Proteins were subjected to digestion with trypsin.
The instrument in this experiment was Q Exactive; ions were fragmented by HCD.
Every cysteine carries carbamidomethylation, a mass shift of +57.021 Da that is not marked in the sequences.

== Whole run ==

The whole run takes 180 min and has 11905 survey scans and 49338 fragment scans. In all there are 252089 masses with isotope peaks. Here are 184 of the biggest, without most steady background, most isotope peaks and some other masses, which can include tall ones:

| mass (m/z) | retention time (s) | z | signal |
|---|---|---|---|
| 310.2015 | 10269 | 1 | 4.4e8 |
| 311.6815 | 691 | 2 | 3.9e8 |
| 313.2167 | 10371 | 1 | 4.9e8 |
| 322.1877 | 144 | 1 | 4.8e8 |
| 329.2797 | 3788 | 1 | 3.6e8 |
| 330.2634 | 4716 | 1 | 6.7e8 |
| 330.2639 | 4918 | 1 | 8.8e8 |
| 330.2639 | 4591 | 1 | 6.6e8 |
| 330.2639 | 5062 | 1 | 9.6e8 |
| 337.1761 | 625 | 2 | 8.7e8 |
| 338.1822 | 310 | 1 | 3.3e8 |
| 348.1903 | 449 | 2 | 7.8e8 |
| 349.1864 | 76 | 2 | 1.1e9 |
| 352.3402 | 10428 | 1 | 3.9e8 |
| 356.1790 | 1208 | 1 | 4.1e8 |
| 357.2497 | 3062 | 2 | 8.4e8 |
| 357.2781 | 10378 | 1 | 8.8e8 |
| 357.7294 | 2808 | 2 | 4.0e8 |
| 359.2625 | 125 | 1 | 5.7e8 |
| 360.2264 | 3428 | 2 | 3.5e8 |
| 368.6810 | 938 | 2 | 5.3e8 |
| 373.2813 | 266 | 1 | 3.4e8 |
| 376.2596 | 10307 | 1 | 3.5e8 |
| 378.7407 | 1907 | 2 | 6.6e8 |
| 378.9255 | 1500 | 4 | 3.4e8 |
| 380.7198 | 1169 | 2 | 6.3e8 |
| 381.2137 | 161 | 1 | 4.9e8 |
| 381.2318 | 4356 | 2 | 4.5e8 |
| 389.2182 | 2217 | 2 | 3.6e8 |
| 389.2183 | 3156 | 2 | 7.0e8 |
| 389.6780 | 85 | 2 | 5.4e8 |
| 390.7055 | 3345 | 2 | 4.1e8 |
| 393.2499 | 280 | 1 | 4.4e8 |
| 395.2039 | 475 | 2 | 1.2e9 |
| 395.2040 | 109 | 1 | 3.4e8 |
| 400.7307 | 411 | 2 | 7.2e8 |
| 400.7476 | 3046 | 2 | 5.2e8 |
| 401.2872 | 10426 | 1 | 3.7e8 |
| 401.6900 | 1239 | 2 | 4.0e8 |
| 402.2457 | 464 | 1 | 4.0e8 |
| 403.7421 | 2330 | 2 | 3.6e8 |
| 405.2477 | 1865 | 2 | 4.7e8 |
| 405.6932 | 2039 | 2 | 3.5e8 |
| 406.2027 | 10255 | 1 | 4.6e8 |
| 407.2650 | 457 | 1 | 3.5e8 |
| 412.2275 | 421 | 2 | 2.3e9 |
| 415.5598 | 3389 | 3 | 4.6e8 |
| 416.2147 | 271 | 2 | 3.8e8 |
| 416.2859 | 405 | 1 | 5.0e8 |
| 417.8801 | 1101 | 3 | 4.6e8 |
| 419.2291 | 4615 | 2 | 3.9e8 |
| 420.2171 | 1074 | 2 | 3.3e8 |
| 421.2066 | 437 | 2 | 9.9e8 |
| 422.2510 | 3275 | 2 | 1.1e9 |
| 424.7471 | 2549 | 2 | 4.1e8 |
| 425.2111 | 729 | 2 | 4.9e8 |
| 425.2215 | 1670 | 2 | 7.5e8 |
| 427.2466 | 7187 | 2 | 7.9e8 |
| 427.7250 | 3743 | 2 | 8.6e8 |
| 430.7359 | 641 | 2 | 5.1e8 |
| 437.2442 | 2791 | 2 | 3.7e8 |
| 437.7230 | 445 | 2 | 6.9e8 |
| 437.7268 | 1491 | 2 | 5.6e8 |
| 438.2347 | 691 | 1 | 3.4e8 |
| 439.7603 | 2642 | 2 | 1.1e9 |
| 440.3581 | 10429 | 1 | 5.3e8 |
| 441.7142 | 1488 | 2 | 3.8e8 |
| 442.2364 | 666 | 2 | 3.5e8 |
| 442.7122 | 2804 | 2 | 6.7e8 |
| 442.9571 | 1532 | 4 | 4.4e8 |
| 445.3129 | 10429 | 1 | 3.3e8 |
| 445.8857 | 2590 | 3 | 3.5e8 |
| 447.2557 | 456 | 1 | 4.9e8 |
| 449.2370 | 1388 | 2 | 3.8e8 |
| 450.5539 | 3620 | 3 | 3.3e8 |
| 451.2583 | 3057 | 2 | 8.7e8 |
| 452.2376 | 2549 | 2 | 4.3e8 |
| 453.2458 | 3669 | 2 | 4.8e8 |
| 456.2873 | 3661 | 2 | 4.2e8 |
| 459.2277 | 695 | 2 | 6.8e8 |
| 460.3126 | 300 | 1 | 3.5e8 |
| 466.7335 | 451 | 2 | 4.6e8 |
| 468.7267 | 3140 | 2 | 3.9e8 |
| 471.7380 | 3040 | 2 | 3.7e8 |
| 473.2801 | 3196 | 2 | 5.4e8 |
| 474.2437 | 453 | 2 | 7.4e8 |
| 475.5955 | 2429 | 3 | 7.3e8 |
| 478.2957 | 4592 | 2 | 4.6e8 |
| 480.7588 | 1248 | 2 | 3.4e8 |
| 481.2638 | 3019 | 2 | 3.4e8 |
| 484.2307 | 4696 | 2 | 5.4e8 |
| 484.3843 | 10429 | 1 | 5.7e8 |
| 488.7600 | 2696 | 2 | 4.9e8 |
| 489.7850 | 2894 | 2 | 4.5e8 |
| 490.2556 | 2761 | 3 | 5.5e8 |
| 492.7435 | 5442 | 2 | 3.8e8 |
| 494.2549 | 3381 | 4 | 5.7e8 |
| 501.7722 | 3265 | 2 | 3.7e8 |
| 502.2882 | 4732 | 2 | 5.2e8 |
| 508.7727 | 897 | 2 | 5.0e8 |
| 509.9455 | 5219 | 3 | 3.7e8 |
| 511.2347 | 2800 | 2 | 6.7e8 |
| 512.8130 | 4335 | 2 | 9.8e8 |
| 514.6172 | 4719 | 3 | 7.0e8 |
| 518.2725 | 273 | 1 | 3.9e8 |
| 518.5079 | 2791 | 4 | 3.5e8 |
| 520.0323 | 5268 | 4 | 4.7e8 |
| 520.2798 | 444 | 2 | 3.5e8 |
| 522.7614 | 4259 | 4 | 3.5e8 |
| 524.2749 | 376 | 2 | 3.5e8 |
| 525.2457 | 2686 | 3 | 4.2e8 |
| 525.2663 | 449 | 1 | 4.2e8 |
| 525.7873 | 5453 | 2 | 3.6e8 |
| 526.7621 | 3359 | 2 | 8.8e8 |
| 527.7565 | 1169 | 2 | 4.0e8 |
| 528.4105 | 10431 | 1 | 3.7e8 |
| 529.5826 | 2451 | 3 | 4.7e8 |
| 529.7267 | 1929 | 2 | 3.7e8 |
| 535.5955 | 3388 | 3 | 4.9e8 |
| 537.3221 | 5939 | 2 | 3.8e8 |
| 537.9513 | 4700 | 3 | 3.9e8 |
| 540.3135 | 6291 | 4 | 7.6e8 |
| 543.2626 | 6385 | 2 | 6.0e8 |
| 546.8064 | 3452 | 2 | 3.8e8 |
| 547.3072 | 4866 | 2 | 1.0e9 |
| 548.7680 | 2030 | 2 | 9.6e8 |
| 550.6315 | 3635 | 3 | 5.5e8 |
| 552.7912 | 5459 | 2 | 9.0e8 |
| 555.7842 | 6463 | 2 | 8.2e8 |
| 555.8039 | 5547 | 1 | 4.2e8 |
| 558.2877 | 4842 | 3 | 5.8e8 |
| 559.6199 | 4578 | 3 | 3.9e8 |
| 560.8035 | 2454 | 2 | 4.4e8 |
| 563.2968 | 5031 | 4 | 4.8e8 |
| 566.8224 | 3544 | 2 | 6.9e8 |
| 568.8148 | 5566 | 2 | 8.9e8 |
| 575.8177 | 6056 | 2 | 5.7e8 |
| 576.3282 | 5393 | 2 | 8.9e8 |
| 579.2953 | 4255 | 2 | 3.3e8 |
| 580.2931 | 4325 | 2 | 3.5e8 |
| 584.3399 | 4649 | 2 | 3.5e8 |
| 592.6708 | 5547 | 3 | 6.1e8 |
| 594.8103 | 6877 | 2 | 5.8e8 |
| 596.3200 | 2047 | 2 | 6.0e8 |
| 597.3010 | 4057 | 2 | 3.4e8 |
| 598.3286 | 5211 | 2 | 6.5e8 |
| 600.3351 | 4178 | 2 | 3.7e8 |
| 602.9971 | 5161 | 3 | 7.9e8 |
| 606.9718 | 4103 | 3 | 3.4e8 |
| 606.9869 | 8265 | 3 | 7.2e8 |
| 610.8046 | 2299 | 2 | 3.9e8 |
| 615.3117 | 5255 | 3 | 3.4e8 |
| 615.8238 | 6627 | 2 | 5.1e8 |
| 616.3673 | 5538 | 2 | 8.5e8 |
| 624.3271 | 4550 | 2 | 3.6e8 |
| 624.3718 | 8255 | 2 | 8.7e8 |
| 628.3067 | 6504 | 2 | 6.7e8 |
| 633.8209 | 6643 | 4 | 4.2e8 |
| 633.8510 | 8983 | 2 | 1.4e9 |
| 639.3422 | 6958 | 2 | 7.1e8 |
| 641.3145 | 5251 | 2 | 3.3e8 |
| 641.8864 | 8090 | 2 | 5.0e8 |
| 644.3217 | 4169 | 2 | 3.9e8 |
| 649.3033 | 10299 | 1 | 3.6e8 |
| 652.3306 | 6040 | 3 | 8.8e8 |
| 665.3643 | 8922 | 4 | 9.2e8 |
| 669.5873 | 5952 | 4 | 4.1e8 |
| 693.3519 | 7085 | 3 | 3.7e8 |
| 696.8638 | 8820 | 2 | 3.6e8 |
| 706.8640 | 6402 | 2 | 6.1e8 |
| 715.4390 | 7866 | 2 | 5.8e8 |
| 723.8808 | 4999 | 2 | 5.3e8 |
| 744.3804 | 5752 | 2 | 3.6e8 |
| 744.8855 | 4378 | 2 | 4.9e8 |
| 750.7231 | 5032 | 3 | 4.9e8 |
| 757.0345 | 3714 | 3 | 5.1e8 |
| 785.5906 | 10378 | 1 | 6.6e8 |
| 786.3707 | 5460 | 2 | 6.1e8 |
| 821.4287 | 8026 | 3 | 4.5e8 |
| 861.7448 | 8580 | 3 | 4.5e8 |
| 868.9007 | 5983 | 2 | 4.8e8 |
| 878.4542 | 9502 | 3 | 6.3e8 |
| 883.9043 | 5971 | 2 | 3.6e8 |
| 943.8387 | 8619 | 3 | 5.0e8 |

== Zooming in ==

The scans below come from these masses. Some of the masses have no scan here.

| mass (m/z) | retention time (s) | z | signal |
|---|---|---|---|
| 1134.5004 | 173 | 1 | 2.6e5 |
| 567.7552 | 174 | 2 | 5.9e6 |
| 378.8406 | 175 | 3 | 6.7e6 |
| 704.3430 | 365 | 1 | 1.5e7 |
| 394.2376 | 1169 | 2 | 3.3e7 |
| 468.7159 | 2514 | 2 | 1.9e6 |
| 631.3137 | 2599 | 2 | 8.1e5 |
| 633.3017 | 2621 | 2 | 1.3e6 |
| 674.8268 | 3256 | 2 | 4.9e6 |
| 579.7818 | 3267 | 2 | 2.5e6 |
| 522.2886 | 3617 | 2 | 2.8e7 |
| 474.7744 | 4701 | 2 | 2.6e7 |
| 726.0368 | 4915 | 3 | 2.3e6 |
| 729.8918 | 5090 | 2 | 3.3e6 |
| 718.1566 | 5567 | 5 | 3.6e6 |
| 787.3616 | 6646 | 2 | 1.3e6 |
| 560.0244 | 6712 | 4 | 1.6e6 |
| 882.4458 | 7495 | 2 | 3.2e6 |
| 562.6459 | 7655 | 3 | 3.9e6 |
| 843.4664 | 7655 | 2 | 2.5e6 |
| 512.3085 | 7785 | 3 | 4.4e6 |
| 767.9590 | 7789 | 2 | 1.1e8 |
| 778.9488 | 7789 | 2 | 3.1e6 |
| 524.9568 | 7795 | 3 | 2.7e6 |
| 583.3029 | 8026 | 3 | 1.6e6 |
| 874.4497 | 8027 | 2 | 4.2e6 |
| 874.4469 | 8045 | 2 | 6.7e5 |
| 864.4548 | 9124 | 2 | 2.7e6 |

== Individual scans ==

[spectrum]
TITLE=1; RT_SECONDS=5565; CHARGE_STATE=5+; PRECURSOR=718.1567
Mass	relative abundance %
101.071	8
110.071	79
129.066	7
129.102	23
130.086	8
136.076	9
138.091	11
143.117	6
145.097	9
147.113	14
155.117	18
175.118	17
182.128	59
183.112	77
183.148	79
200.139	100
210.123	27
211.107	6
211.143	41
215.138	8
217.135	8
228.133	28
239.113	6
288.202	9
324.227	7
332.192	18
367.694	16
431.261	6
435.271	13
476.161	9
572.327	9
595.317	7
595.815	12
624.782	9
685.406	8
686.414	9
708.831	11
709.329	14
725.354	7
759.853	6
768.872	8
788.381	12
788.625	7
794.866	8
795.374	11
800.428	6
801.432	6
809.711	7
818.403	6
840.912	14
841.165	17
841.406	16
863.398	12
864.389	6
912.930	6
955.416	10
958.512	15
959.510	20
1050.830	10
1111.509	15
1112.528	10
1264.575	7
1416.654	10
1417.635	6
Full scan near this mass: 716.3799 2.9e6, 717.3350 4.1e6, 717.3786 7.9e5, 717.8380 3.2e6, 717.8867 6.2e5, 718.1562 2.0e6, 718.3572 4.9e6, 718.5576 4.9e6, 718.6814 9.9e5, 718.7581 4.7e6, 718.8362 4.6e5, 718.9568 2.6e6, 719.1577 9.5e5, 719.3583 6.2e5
Peptide: QVPIITGDHVTADSGTGLVHTAPAHGVDDYMVGQK 90%
Identified fragments: 101.071: a1 | 110.071: immonium H | 129.102: y1-H2O | 130.086: y1-NH3 | 136.076: immonium Y | 138.091: y2++ | 147.113: y1 | 200.139: a2 | 210.123: b2-H2O | 211.107: b2-NH3 | 228.133: b2 | 324.227: internal PII | 332.192: y3 | 431.261: y4 | 624.782: y11++ | 708.831: y13++ | 709.329: y13++ isotope | 725.354: y6 | 788.381: b16-NH3++ | 794.866: y15++ | 795.374: y15++ isotope | 863.398: y16++ | 912.930: y17++ | 955.416: y8 | 1111.509: y10 | 1416.654: y13

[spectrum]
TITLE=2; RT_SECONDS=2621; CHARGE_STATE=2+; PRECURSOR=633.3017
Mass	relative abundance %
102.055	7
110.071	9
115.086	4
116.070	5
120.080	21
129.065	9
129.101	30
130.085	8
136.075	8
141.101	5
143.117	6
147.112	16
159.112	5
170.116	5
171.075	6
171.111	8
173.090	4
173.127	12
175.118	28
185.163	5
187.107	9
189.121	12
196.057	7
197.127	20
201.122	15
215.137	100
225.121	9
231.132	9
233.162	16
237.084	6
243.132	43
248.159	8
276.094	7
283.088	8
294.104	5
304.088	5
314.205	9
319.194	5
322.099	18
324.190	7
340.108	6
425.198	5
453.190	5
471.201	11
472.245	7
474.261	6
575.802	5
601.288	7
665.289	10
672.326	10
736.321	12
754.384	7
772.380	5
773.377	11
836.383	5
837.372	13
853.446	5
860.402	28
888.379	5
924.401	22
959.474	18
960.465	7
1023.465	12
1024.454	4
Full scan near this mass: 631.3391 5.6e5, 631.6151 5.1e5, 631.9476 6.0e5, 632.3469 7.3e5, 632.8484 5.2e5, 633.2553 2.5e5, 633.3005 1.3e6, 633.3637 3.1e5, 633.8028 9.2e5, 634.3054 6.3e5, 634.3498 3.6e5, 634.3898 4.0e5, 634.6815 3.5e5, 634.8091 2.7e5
Peptide: EIVSTSEMVDR 85% or another sequence or form 15%
Identified fragments: 102.055: a1 | 175.118: y1 | 215.137: a2 | 225.121: b2-H2O | 243.132: b2 | 314.205: a3 | 324.190: b3-H2O | 736.321: y6 | 837.372: y7 | 924.401: y8 | 1023.465: y9

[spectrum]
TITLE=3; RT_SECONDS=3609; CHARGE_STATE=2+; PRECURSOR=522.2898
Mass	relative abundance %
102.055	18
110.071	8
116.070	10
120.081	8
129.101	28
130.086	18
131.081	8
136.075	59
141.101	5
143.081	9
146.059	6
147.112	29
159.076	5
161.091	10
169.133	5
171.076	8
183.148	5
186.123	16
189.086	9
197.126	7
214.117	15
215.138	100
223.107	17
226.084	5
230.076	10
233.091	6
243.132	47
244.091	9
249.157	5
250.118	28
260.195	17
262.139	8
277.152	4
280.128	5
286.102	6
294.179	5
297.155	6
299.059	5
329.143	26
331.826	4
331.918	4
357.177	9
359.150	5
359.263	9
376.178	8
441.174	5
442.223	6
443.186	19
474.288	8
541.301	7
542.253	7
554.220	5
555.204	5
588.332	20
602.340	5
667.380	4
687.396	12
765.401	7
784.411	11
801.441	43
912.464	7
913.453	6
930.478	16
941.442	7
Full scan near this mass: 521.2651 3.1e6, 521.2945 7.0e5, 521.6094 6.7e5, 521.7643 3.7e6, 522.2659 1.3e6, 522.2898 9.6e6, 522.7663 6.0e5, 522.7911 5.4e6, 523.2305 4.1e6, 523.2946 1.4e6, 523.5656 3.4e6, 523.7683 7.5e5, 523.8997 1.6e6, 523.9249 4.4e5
Peptide: IENVNDVLK 99%
Identified fragments: 102.055: immonium E | 129.101: y1-H2O | 130.086: y1-NH3 | 147.112: y1 | 186.123: internal NV-CO | 214.117: internal NV | 215.138: a2 | 230.076: internal ND | 243.132: b2 | 244.091: internal EN | 260.195: y2 | 329.143: internal VND | 357.177: b3 | 359.263: y3 | 442.223: internal NDVL | 443.186: internal NVND | 474.288: y4 | 588.332: y5 | 687.396: y6 | 784.411: y7-NH3 | 801.441: y7 | 912.464: y8-H2O | 913.453: y8-NH3 | 930.478: y8

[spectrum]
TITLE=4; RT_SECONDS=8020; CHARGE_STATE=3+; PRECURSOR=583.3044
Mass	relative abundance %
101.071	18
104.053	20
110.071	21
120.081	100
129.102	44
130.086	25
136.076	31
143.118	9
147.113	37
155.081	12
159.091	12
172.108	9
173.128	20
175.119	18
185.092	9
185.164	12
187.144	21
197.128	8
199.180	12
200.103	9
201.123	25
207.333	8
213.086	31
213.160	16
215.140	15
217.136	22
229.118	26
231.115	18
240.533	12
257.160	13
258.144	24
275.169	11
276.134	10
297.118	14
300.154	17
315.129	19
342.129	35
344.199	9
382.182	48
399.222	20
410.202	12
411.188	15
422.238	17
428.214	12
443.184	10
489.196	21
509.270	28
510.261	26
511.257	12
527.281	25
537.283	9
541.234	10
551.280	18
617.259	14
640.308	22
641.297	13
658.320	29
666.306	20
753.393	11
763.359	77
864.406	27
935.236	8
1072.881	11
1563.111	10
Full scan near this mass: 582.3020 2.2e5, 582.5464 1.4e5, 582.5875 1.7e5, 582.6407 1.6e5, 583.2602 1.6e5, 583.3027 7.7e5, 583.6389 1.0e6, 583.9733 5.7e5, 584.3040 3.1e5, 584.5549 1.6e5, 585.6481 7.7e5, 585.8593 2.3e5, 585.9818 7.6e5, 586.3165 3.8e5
Peptide: QADLVMILTPDEFQK 99%
Identified fragments: 101.071: a1 | 104.053: immonium M | 120.081: immonium F | 129.102: y1-H2O | 130.086: y1-NH3 | 147.113: y1 | 172.108: a2 | 185.092: internal PD-CO | 185.164: internal LV-CO | 187.144: internal LT-CO | 197.128: internal LT-H2O | 200.103: b2 | 201.123: internal DL-CO | 213.086: internal PD | 213.160: internal LV | 215.140: internal LT | 229.118: internal DL | 231.115: internal VM | 257.160: y2-H2O | 258.144: y2-NH3 | 275.169: y2 | 276.134: internal FQ | 297.118: b3-H2O | 300.154: internal ADL | 315.129: b3 | 342.129: internal PDE | 344.199: internal LVM | 382.182: y6++ | 399.222: internal ADLV | 410.202: b4-H2O | 411.188: b4-NH3 | 422.238: y3 | 428.214: b4 | 489.196: internal PDEF | 509.270: b5-H2O | 527.281: b5 | 537.283: y9-NH3++ | 551.280: y4 | 640.308: b6-H2O | 641.297: b6-NH3 | 658.320: b6 | 666.306: y5 | 753.393: b7-H2O | 763.359: y6 | 864.406: y7

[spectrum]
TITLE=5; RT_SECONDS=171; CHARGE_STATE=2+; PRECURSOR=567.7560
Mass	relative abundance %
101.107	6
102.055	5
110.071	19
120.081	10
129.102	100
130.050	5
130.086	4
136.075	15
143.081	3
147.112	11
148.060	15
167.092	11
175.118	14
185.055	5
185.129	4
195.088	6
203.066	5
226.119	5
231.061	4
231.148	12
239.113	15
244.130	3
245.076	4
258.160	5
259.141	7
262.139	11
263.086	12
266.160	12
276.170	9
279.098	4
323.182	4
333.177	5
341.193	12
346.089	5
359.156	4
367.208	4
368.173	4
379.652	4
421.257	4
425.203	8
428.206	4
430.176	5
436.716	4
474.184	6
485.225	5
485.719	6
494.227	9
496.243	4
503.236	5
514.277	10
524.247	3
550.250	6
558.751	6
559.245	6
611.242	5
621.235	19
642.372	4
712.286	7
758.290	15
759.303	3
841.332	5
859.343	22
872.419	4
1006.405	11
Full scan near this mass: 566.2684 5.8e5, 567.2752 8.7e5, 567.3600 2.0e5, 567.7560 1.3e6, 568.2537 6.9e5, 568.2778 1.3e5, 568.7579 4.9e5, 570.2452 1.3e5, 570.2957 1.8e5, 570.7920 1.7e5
Peptide: KFTHKDDDE 99%
Identified fragments: 101.107: a1 | 102.055: immonium E | 110.071: immonium H | 120.081: immonium F | 130.050: y1-H2O | 148.060: y1 | 203.066: internal DD-CO | 231.061: internal DD | 239.113: internal TH | 244.130: internal KD | 245.076: y2-H2O | 258.160: b2-H2O | 259.141: b2-NH3 | 263.086: y2 | 266.160: internal HK | 276.170: b2 | 346.089: internal DDD | 359.156: internal KDD | 367.208: internal THK | 379.652: y6++ | 428.206: b7-NH3++ | 430.176: y7++ | 436.716: b7++ | 474.184: internal KDDD | 485.225: b8-H2O++ | 485.719: b8-NH3++ | 494.227: b8++ | 514.277: b4 | 558.751: p-H2O++ | 559.245: p-NH3++ | 621.235: y5 | 642.372: b5 | 758.290: y6 | 841.332: y7-H2O | 859.343: y7 | 872.419: b7 | 1006.405: y8

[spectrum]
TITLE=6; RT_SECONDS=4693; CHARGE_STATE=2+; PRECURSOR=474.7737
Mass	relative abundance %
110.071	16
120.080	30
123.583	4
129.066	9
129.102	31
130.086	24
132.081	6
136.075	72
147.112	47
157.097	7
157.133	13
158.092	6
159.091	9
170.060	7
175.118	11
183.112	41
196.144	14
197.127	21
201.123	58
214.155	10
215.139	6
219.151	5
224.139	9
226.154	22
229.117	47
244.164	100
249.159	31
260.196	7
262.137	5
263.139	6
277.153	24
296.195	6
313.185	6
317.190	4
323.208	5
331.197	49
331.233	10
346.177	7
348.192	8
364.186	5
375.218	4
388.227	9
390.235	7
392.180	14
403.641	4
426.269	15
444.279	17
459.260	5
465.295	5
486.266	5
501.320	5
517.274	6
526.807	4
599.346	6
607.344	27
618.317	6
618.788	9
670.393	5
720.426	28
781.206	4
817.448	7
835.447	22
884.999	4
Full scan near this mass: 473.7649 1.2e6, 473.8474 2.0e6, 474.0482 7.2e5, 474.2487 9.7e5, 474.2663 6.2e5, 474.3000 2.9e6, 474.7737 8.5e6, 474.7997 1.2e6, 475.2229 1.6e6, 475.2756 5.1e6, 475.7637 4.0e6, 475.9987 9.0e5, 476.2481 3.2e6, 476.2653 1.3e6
Peptide: LDLYLSPK 99%
Identified fragments: 129.102: y1-H2O | 130.086: y1-NH3 | 136.075: immonium Y | 147.112: y1 | 201.123: a2 | 226.154: y2-H2O | 229.117: b2 | 244.164: y2 | 249.159: internal LY-CO | 277.153: internal LY | 313.185: y3-H2O | 331.197: y3 | 364.186: internal YLS | 390.235: internal LYL | 392.180: internal DLY | 426.269: y4-H2O | 444.279: y4 | 607.344: y5 | 720.426: y6 | 817.448: y7-H2O | 835.447: y7

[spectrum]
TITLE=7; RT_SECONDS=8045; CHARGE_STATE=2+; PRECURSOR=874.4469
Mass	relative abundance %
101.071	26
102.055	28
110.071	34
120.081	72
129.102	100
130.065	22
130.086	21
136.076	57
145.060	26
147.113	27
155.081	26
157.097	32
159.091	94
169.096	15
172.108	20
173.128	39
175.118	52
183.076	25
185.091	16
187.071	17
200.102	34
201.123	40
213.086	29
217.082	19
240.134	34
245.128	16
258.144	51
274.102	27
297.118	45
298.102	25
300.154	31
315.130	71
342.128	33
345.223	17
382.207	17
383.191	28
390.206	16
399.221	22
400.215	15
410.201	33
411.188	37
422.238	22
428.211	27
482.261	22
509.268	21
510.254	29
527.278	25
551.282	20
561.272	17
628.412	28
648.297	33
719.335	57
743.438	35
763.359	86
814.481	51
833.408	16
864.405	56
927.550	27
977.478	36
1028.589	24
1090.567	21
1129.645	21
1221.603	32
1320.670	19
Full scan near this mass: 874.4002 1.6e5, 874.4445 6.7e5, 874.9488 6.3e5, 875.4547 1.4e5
Same neutral mass as scan 4, at another charge and at about the same time. Recurring here: scan 4's b3, b4, b5, y1, y3, y4, y6 and y7.
Peptide: QADLVMILTPDEFQK 99%
Identified fragments: 101.071: a1 | 102.055: immonium E | 120.081: immonium F | 129.102: y1-H2O | 130.086: y1-NH3 | 147.113: y1 | 172.108: a2 | 183.076: b2-NH3 | 185.091: internal PD-CO | 187.071: internal AD | 200.102: b2 | 213.086: internal PD | 245.128: internal MI | 258.144: y2-NH3 | 297.118: b3-H2O | 298.102: b3-NH3 | 300.154: internal ADL | 315.130: b3 | 342.128: internal PDE | 399.221: internal ADLV | 400.215: a4 | 410.201: b4-H2O | 411.188: b4-NH3 | 422.238: y3 | 428.211: b4 | 509.268: b5-H2O | 510.254: b5-NH3 | 527.278: b5 | 551.282: y4 | 648.297: y5-H2O | 763.359: y6 | 864.405: y7 | 977.478: y8 | 1090.567: y9 | 1221.603: y10 | 1320.670: y11

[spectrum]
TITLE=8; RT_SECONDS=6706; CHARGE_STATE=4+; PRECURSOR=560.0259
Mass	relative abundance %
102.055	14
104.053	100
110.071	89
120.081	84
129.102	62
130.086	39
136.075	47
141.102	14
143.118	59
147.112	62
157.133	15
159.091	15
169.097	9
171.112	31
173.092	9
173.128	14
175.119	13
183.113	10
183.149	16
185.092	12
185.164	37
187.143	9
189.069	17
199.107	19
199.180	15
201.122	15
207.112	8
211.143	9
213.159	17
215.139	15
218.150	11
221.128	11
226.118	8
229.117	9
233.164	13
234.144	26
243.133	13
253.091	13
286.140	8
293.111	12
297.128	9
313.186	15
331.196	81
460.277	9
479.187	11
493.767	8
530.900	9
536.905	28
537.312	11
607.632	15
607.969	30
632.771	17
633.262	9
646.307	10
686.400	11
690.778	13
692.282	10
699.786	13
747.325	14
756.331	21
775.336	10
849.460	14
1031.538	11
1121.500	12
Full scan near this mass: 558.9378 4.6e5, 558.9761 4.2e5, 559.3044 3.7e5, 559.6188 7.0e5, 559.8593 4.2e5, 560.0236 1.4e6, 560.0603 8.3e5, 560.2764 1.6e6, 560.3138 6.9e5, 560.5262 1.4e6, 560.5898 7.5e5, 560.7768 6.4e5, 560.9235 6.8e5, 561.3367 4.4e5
Peptide: MGIDPEHDWVAHYEILPSK 90%
Identified fragments: 102.055: immonium E | 104.053: immonium M | 110.071: immonium H | 129.102: y1-H2O | 130.086: y1-NH3 | 136.075: immonium Y | 147.112: y1 | 159.091: immonium W | 189.069: b2 | 234.144: y2 | 286.140: internal GID | 313.186: y3-H2O | 331.196: y3 | 479.187: internal DPEH | 493.767: y8++ | 607.632: y15+++ | 607.969: y15+++ isotope | 686.400: y6 | 849.460: y7

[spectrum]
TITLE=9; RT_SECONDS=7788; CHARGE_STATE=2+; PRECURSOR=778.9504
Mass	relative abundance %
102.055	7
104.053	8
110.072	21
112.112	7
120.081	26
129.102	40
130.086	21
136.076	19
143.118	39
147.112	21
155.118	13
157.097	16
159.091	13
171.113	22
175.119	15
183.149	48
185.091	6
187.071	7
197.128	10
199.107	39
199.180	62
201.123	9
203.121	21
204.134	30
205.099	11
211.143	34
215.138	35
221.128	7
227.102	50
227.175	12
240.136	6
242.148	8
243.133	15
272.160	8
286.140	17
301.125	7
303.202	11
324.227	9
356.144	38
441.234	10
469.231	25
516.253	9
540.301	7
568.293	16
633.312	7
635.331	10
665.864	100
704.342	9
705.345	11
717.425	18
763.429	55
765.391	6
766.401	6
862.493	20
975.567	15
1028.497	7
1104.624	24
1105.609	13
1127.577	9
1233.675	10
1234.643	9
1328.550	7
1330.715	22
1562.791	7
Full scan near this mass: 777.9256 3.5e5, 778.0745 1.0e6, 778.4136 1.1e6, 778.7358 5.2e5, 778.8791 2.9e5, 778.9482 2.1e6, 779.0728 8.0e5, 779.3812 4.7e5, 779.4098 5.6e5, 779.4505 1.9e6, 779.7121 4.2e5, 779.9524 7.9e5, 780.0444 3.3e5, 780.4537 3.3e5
Peptide: LIPEELVPVEIVGK and a sodium ion in place of a proton (+21.982 Da), position not fixed by the fragments 90%
Identified fragments: 102.055: immonium E | 129.102: y1-H2O | 130.086: y1-NH3 | 147.112: y1 | 199.180: a2 | 204.134: y2 | 227.175: b2 | 303.202: y3 | 324.227: b3 | 356.144: internal PEE | 469.231: internal IPEE | 568.293: internal PEELV | 665.864: y12++ | 763.429: y7 | 862.493: y8 | 1104.624: y10 | 1233.675: y11 | 1330.715: y12

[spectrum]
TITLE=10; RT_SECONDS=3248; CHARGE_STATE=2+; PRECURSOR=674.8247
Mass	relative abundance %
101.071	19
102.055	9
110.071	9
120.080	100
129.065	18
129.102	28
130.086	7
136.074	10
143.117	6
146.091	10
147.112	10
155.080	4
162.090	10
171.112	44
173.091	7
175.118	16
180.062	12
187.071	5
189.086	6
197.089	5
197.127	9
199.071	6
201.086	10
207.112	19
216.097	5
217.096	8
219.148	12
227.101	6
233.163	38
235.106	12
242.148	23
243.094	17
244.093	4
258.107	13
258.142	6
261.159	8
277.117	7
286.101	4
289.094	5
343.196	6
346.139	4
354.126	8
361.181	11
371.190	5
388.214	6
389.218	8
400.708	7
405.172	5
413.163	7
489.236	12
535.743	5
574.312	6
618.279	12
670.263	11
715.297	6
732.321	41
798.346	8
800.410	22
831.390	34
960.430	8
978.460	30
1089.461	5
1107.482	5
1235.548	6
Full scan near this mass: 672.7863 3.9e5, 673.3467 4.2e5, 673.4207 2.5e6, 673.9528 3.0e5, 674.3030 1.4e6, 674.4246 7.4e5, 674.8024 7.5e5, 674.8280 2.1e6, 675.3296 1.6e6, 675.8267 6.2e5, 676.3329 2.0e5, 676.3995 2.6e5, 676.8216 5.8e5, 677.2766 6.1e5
Peptide: LGAEFVNEQGER 99%
Identified fragments: 101.071: immonium Q | 102.055: immonium E | 120.080: immonium F | 129.065: internal GA | 143.117: a2 | 171.112: b2 | 173.091: internal AE-CO | 175.118: y1 | 187.071: internal GE | 201.086: internal AE | 216.097: internal NE-CO | 242.148: b3 | 244.093: internal NE | 258.107: internal EQ | 277.117: internal EF | 343.196: a4 | 361.181: y3 | 371.190: b4 | 405.172: internal GAEF | 489.236: y4 | 618.279: y5 | 715.297: y6-NH3 | 732.321: y6 | 831.390: y7 | 978.460: y8 | 1235.548: y11

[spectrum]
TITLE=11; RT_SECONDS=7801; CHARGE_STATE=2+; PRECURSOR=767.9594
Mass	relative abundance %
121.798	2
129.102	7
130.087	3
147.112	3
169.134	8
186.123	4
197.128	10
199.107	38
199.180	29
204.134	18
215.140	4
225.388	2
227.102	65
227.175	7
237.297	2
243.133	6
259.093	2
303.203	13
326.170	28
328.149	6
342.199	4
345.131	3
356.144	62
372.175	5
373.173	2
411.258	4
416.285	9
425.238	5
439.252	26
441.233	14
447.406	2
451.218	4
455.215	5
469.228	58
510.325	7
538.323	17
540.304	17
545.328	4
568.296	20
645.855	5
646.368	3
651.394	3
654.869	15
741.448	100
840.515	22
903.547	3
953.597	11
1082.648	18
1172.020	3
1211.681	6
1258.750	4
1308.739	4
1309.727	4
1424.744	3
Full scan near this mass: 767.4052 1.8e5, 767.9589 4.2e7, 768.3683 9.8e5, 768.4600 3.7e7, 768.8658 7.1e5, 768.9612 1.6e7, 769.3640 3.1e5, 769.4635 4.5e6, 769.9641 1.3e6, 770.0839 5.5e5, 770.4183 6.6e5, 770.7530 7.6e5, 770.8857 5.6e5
Against scan 9, this peptide measures about 21.98 Da lighter. The peaks in common include that scan's b2, y1, y2 and y3. Shifted by that mass: that scan's y7 to 741.448, y8 to 840.515, y10 to 1082.648, y11 to 1211.681, y12 to 1308.739.
Peptide: LIPEELVPVEIVGK 99%
Identified fragments: 129.102: y1-H2O | 130.087: y1-NH3 | 147.112: y1 | 186.123: y2-H2O | 199.180: a2 | 204.134: y2 | 227.175: b2 | 303.203: y3 | 326.170: internal PVE | 342.199: internal ELV | 356.144: internal PEE | 372.175: internal EEL | 416.285: y4 | 425.238: internal VPVE | 439.252: internal ELVP | 469.228: internal IPEE | 538.323: internal PVEIV | 545.328: y5 | 568.296: internal PEELV | 654.869: y12++ | 741.448: y7 | 840.515: y8 | 953.597: y9 | 1082.648: y10 | 1211.681: y11 | 1308.739: y12

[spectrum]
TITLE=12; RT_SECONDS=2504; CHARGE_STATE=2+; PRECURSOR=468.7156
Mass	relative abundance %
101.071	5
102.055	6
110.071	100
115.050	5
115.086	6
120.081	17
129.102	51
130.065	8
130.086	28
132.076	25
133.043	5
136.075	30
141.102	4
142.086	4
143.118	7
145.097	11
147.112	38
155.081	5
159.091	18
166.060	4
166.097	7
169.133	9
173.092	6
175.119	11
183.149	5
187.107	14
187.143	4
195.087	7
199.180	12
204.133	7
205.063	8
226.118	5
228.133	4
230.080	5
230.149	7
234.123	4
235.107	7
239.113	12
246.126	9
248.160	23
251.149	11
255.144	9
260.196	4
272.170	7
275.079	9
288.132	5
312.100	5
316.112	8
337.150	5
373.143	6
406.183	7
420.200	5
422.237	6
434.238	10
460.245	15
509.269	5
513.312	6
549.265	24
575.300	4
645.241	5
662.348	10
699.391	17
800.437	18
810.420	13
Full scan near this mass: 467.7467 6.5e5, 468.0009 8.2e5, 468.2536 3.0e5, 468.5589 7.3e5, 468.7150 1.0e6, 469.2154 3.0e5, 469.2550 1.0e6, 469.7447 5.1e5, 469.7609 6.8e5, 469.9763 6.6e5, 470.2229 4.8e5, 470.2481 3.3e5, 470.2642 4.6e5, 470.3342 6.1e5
Peptide: NCIDWTK 98%
Identified fragments: 129.102: y1-H2O | 130.086: y1-NH3 | 133.043: immonium C(cam) | 147.112: y1 | 159.091: immonium W | 230.149: y2-H2O | 248.160: y2 | 275.079: b2 | 434.238: y3 | 549.265: y4 | 662.348: y5

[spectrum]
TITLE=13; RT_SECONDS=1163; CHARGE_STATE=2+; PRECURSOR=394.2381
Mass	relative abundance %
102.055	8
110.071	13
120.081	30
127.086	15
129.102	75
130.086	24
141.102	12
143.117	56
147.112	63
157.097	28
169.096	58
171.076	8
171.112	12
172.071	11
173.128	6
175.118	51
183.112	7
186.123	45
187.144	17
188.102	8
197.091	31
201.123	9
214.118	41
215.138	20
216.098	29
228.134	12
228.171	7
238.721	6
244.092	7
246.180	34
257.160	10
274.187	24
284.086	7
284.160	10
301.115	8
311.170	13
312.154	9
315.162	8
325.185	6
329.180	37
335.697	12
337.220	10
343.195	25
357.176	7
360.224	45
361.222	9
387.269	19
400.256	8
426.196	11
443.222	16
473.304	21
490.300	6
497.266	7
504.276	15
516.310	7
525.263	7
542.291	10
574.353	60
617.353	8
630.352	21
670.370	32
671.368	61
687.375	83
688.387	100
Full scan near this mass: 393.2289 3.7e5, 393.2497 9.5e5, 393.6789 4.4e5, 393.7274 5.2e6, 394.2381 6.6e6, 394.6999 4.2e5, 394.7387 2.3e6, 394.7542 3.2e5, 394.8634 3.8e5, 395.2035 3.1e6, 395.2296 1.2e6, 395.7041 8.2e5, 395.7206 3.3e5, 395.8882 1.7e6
Peptide: VNTLNVK 99%
Identified fragments: 129.102: y1-H2O | 130.086: y1-NH3 | 147.112: y1 | 186.123: a2 | 197.091: b2-NH3 | 214.118: b2 | 228.171: y2-H2O | 246.180: y2 | 311.170: internal NTL-H2O | 315.162: b3 | 329.180: internal NTL | 335.697: y6-H2O++ | 343.195: y3-NH3 | 360.224: y3 | 443.222: internal NTLN | 473.304: y4 | 525.263: b5-NH3 | 542.291: b5 | 574.353: y5 | 671.368: y6-NH3

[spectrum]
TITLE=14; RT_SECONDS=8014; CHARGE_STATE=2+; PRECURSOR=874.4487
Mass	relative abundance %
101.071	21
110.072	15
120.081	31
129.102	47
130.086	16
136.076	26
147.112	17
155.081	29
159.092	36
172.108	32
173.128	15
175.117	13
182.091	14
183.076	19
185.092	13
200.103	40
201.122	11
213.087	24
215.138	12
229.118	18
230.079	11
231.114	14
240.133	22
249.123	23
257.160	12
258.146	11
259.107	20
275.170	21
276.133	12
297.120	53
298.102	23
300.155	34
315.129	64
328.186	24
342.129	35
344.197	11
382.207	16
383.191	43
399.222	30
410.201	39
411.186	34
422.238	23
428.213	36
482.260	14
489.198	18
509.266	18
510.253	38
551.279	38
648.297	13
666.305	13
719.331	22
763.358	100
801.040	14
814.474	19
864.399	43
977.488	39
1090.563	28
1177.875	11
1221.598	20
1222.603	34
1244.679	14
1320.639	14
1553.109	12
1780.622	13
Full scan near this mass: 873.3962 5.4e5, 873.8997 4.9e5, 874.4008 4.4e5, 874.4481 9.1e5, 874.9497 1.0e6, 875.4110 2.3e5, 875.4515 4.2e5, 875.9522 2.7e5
The same precursor as scan 7. Shared peaks include scan 7's b4, y1, y3, y4, y6, y7, y8 and y9.
Peptide: QADLVMILTPDEFQK 99%
Identified fragments: 101.071: a1 | 120.081: immonium F | 129.102: y1-H2O | 130.086: y1-NH3 | 147.112: y1 | 172.108: a2 | 182.091: b2-H2O | 183.076: b2-NH3 | 185.092: internal PD-CO | 200.103: b2 | 201.122: internal DL-CO | 213.087: internal PD | 215.138: internal LT | 229.118: internal DL | 231.114: internal VM | 257.160: y2-H2O | 258.146: y2-NH3 | 275.170: y2 | 276.133: internal FQ | 297.120: b3-H2O | 298.102: b3-NH3 | 300.155: internal ADL | 315.129: b3 | 328.186: internal DLV | 342.129: internal PDE | 344.197: internal LVM | 399.222: internal ADLV | 410.201: b4-H2O | 411.186: b4-NH3 | 422.238: y3 | 428.213: b4 | 489.198: internal PDEF | 509.266: b5-H2O | 510.253: b5-NH3 | 551.279: y4 | 648.297: y5-H2O | 666.305: y5 | 763.358: y6 | 864.399: y7 | 977.488: y8 | 1090.563: y9

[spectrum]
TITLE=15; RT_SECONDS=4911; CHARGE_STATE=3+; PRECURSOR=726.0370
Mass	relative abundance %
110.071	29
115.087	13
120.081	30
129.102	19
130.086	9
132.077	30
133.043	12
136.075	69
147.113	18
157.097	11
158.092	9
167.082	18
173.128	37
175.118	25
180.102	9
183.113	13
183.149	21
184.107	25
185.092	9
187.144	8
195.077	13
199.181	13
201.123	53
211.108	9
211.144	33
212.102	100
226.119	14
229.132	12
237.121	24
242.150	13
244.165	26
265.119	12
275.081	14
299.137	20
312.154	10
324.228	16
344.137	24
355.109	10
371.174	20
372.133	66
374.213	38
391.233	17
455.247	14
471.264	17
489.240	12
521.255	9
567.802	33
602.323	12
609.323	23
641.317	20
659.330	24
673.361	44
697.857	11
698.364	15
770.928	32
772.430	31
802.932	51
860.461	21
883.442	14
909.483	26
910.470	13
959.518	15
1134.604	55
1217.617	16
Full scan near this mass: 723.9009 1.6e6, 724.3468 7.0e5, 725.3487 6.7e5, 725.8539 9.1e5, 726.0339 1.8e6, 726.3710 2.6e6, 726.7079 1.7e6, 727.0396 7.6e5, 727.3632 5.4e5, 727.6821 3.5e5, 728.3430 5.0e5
Peptide: ISPNCPLIM[+15.9949]PQHVALDQAR 99%
Identified fragments: 110.071: immonium H | 133.043: immonium C(cam) | 158.092: y1-NH3 | 173.128: a2 | 175.118: y1 | 183.113: b2-H2O | 201.123: b2 | 229.132: y2-NH3 | 324.228: internal PLI | 371.174: internal CPL | 372.133: internal PNC | 374.213: y3 | 455.247: y8++ | 471.264: internal PLIM[+15.9949] | 489.240: y4 | 567.802: y10++ | 602.323: y5 | 609.323: y11-CH4SO++ | 641.317: y11++ | 659.330: y17+++ | 673.361: y6 | 697.857: y12++ | 698.364: y12++ isotope | 770.928: y14-CH4SO++ | 772.430: y7 | 802.932: y14++ | 909.483: y8 | 1134.604: y10

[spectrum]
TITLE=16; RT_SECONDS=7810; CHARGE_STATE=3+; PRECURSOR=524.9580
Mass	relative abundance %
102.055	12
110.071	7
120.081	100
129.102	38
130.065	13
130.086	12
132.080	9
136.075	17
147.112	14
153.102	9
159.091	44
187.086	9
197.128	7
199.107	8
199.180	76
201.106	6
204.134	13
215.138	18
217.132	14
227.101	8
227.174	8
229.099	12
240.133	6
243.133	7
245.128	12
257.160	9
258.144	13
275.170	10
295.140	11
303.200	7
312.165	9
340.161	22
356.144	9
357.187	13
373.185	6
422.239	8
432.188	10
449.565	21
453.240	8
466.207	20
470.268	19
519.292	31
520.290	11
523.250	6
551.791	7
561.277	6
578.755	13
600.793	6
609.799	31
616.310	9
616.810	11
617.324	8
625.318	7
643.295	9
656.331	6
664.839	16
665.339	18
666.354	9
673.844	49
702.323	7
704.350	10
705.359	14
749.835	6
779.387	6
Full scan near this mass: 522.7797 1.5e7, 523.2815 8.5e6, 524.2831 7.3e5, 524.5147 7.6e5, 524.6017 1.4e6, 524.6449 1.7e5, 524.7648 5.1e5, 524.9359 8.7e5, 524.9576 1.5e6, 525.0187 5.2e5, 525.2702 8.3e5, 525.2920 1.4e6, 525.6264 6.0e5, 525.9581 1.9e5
Peptide: LIPEELVPVEIVGK + a calcium ion in place of two protons (+37.947 Da) (site open) 40% or another sequence or form 60%
Identified fragments: 102.055: immonium E | 129.102: y1-H2O | 130.086: y1-NH3 | 147.112: y1 | 199.180: a2 | 204.134: y2 | 227.174: b2 | 303.200: y3 | 356.144: internal PEE | 449.565: y12+++ | 551.791: y10-H2O++ | 616.310: y11-H2O++ | 616.810: y11-NH3++ | 625.318: y11++ | 664.839: y12-H2O++ | 665.339: y12-H2O++ isotope | 673.844: y12++ | 779.387: y7

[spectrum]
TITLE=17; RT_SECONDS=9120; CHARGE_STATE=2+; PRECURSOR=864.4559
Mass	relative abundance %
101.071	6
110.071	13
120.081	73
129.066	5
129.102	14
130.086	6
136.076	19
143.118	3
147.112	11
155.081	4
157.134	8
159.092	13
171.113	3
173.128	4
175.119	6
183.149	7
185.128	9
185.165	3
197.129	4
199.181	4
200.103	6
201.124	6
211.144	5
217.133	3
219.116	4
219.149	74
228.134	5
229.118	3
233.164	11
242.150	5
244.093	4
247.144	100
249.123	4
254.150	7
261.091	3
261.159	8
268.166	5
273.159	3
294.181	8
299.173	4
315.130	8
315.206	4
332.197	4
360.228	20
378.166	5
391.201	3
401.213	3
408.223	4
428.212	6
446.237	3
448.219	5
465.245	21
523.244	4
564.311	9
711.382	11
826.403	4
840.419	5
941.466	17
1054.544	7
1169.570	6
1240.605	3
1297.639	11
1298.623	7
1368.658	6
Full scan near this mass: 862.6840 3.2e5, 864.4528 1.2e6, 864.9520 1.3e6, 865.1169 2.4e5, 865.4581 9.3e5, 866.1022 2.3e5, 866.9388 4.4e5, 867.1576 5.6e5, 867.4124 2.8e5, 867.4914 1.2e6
Peptide: VFIAGADITEFVGNFK 99%
Identified fragments: 101.071: internal AG-CO | 120.081: immonium F | 129.066: internal AG | 129.102: y1-H2O | 130.086: y1-NH3 | 147.112: y1 | 157.134: internal IA-CO | 185.128: internal IA | 200.103: internal AGA | 201.124: internal DI-CO | 219.149: a2 | 229.118: internal DI | 233.164: internal FI-CO | 242.150: internal IAG | 244.093: internal GAD | 247.144: b2 | 261.159: internal FI | 294.181: y2 | 315.130: internal AGAD | 332.197: internal FIA | 360.228: b3 | 378.166: internal TEF | 391.201: y3-NH3 | 408.223: y3 | 448.219: y4-NH3 | 465.245: y4 | 564.311: y5 | 711.382: y6 | 840.419: y7 | 941.466: y8 | 1054.544: y9 | 1169.570: y10 | 1240.605: y11 | 1297.639: y12 | 1368.658: y13

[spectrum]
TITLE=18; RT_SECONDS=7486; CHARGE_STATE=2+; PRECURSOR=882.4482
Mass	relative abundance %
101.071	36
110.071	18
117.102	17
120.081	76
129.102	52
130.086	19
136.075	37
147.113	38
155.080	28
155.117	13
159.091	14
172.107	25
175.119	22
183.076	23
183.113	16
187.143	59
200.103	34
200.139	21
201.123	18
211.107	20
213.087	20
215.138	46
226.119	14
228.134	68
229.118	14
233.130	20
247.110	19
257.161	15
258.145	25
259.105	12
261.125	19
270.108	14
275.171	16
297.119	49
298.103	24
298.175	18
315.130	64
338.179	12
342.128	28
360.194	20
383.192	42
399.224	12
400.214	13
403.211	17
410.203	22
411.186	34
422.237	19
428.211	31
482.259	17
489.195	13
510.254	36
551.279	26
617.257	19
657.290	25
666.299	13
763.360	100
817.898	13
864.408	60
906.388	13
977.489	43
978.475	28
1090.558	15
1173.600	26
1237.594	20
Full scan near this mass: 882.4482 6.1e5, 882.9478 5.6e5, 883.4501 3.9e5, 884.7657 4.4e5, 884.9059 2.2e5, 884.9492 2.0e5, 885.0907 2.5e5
Relative to scan 4, this peptide measures about 15.99 Da heavier. Shared peaks include scan 4's b4, y1, y2, y3, y4, y5, y6 and y7.
Peptide: QADLVM[+15.9949]ILTPDEFQK 99%
Identified fragments: 101.071: a1 | 120.081: immonium F | 129.102: y1-H2O | 130.086: y1-NH3 | 147.113: y1 | 172.107: a2 | 183.076: b2-NH3 | 187.143: internal LT-CO | 200.103: b2 | 201.123: internal DL-CO | 213.087: internal PD | 215.138: internal LT | 229.118: internal DL | 233.130: internal M[+15.9949]I-CO | 247.110: internal VM[+15.9949] | 257.161: y2-H2O | 258.145: y2-NH3 | 261.125: internal M[+15.9949]I | 275.171: y2 | 297.119: b3-H2O | 298.103: b3-NH3 | 315.130: b3 | 342.128: internal PDE | 360.194: internal LVM[+15.9949] | 399.224: internal ADLV | 400.214: a4 | 410.203: b4-H2O | 411.186: b4-NH3 | 422.237: y3 | 428.211: b4 | 489.195: internal PDEF | 510.254: b5-NH3 | 551.279: y4 | 617.257: internal PDEFQ | 657.290: b6-NH3 | 666.299: y5 | 763.360: y6 | 864.408: y7 | 977.489: y8 | 1090.558: y9 | 1237.594: y10

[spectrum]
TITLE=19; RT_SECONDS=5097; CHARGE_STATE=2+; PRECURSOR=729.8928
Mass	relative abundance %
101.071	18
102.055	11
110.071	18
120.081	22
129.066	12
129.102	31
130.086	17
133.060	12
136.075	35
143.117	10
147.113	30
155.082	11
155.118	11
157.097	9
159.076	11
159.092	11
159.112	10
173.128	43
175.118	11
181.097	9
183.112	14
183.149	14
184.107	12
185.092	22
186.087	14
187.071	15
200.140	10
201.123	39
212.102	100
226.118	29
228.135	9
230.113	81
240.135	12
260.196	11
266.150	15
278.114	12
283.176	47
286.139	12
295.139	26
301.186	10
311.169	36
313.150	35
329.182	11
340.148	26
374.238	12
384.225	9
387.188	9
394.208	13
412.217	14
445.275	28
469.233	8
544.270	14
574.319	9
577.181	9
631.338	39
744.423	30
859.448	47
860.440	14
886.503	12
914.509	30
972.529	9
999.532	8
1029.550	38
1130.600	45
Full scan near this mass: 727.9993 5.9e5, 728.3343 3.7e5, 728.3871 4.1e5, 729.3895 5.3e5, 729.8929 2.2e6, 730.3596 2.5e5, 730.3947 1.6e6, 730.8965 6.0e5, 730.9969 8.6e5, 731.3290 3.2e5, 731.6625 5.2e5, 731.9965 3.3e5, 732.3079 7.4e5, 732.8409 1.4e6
Peptide: GATVTGIDLGEANIK 99%
Identified fragments: 101.071: a2 | 102.055: immonium E | 129.066: b2 | 129.102: y1-H2O | 130.086: y1-NH3 | 147.113: y1 | 159.076: internal TG | 173.128: internal TV-CO | 183.112: internal TV-H2O | 186.087: internal AN | 187.071: internal GE | 200.140: internal NI-CO | 201.123: internal TV | 212.102: b3-H2O | 228.135: internal NI | 230.113: b3 | 260.196: y2 | 286.139: internal GID | 301.186: a4 | 311.169: b4-H2O | 329.182: b4 | 374.238: y3 | 387.188: internal TGID | 412.217: b5-H2O | 445.275: y4 | 574.319: y5 | 631.338: y6 | 744.423: y7 | 859.448: y8 | 972.529: y9 | 1029.550: y10 | 1130.600: y11

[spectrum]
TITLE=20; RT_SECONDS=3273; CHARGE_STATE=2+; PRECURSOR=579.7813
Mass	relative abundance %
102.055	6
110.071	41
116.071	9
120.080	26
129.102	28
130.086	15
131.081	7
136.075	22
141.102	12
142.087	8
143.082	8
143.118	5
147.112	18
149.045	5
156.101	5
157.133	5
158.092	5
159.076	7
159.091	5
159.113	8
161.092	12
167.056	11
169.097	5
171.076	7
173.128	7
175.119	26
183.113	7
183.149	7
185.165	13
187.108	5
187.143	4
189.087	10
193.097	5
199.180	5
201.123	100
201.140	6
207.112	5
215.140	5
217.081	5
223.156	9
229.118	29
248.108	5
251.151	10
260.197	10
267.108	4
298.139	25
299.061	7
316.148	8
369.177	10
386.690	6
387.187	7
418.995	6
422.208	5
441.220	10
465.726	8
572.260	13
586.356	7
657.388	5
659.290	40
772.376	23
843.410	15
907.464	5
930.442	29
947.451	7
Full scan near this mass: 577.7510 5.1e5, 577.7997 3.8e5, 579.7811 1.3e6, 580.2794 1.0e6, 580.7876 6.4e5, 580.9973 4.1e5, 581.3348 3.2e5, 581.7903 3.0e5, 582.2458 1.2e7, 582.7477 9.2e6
Peptide: DLSALSMHER 99%
Identified fragments: 102.055: immonium E | 110.071: immonium H | 131.081: internal SA-CO | 158.092: y1-NH3 | 159.076: internal SA | 175.119: y1 | 201.123: a2 | 229.118: b2 | 267.108: internal HE | 298.139: b3-H2O | 316.148: b3 | 369.177: b4-H2O | 386.690: y6++ | 387.187: b4 | 422.208: y7++ | 441.220: y3 | 465.726: y8++ | 572.260: y4 | 659.290: y5 | 772.376: y6 | 843.410: y7 | 930.442: y8

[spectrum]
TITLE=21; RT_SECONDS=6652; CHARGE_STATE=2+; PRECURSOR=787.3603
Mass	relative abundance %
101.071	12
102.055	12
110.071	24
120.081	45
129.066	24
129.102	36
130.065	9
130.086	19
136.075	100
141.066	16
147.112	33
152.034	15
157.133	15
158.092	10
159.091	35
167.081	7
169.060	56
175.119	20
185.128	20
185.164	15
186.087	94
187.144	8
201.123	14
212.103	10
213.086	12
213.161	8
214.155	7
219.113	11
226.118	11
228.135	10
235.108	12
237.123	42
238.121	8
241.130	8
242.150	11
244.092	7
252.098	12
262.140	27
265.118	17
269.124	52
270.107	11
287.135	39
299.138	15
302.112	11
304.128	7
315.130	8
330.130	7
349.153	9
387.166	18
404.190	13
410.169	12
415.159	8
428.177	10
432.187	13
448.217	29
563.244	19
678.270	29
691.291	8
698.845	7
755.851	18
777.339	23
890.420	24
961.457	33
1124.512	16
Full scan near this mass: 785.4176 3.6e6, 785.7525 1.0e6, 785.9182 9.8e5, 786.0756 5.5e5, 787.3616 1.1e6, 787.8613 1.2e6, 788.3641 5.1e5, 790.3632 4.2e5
Peptide: GQTYYALVDDWDK 99%
Identified fragments: 101.071: immonium Q | 129.102: y1-H2O | 130.086: y1-NH3 | 136.075: immonium Y | 147.112: y1 | 157.133: internal AL-CO | 158.092: a2 | 159.091: immonium W | 169.060: b2-NH3 | 185.128: internal AL | 185.164: internal LV-CO | 186.087: b2 | 213.161: internal LV | 235.108: internal YA | 237.123: internal TY-CO | 262.140: y2 | 265.118: internal TY | 269.124: b3-H2O | 270.107: b3-NH3 | 287.135: b3 | 302.112: internal DW | 330.130: internal VDD | 410.169: internal TYY-H2O | 428.177: internal TYY | 432.187: b4-H2O | 448.217: y3 | 563.244: y4 | 678.270: y5 | 777.339: y6 | 890.420: y7 | 961.457: y8 | 1124.512: y9

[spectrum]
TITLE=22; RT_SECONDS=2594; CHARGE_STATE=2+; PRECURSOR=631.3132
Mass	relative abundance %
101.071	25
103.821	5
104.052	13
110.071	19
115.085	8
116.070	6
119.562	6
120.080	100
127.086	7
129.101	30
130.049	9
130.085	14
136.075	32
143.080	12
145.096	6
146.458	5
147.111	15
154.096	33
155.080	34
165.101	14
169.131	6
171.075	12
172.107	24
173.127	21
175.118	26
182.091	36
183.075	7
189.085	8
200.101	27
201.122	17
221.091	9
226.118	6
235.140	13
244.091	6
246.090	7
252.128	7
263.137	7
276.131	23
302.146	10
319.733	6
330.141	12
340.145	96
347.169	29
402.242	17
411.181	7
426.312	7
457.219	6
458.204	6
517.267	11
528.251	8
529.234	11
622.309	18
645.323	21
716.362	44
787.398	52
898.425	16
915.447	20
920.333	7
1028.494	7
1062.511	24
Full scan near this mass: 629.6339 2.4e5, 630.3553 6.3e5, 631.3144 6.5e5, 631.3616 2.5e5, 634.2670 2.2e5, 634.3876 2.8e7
Peptide: QAFQAAQDNLR 99%
Identified fragments: 101.071: a1 | 115.085: internal AA-CO | 120.080: immonium F | 143.080: internal AA | 172.107: a2 | 175.118: y1 | 182.091: b2-H2O | 183.075: b2-NH3 | 200.101: b2 | 244.091: internal QD | 276.131: internal FQ | 330.141: b3-NH3 | 347.169: b3 | 402.242: y3 | 457.219: b4-H2O | 458.204: b4-NH3 | 517.267: y4 | 528.251: b5-H2O | 529.234: b5-NH3 | 622.309: p-H2O++ | 645.323: y5 | 716.362: y6 | 787.398: y7 | 898.425: y8-NH3 | 915.447: y8 | 1062.511: y9

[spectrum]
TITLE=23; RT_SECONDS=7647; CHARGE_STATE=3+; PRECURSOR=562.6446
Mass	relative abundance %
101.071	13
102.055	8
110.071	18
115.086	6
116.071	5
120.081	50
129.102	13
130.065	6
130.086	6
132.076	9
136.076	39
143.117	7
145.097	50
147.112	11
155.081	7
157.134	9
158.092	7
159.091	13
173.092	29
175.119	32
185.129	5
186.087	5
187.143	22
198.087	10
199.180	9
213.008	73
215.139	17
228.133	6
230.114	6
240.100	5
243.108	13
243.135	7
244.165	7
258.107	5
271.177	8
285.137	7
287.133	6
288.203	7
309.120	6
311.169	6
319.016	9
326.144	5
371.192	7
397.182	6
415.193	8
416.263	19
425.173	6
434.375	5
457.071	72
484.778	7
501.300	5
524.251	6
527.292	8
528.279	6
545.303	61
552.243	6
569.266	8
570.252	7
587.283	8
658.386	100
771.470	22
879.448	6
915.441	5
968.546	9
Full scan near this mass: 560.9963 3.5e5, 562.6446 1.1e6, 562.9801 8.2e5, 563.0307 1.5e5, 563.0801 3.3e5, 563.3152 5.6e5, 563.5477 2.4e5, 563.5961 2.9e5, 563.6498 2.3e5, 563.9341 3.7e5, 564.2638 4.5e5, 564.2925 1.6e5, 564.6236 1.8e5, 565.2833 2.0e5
Peptide: TANQTAINTLIEQLR 99%
Identified fragments: 101.071: immonium Q | 102.055: immonium E | 145.097: a2 | 155.081: b2-H2O | 157.134: internal AI-CO | 158.092: y1-NH3 | 173.092: b2 | 175.119: y1 | 185.129: internal AI | 186.087: internal AN | 187.143: internal TL-CO | 215.139: internal TL | 228.133: internal IN | 230.114: internal QT | 240.100: internal EQ-H2O | 243.108: internal NQ | 243.135: internal IE | 258.107: internal EQ | 271.177: y2-NH3 | 287.133: b3 | 288.203: y2 | 371.192: internal IEQ | 397.182: b4-H2O | 415.193: b4 | 416.263: y3 | 484.778: y8-H2O++ | 527.292: y4-H2O | 528.279: y4-NH3 | 545.303: y4 | 569.266: b6-H2O | 570.252: b6-NH3 | 587.283: b6 | 658.386: y5 | 771.470: y6 | 915.441: b9 | 968.546: y8-H2O

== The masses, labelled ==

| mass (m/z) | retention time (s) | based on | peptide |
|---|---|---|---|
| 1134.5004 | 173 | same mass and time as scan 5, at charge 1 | KFTHKDDDE |
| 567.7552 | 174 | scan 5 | KFTHKDDDE |
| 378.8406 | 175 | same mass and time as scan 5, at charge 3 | KFTHKDDDE |
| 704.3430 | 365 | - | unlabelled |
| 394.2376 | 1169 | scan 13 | VNTLNVK |
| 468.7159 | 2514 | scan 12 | NCIDWTK |
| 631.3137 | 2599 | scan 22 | QAFQAAQDNLR |
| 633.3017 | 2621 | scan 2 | EIVSTSEMVDR |
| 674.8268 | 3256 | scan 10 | LGAEFVNEQGER |
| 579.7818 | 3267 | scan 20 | DLSALSMHER |
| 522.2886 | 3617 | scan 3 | IENVNDVLK |
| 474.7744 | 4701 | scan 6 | LDLYLSPK |
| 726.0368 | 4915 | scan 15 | ISPNCPLIM[+15.9949]PQHVALDQAR |
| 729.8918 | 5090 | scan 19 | GATVTGIDLGEANIK |
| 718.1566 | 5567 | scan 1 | QVPIITGDHVTADSGTGLVHTAPAHGVDDYMVGQK |
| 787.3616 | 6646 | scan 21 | GQTYYALVDDWDK |
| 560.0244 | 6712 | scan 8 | MGIDPEHDWVAHYEILPSK |
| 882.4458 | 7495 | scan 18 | QADLVM[+15.9949]ILTPDEFQK |
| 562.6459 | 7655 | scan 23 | TANQTAINTLIEQLR |
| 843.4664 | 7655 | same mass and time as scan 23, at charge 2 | TANQTAINTLIEQLR |
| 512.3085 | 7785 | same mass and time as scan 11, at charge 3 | LIPEELVPVEIVGK |
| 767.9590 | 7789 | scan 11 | LIPEELVPVEIVGK |
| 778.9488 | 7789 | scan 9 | LIPEELVPVEIVGK with a sodium ion in place of a proton (+21.982 Da); the site is not settled |
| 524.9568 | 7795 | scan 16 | LIPEELVPVEIVGK plus a calcium ion in place of two protons (+37.947 Da), site not determined (only a guess) |
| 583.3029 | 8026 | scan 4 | QADLVMILTPDEFQK |
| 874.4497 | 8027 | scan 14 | QADLVMILTPDEFQK |
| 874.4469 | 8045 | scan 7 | QADLVMILTPDEFQK |
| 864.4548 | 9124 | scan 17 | VFIAGADITEFVGNFK |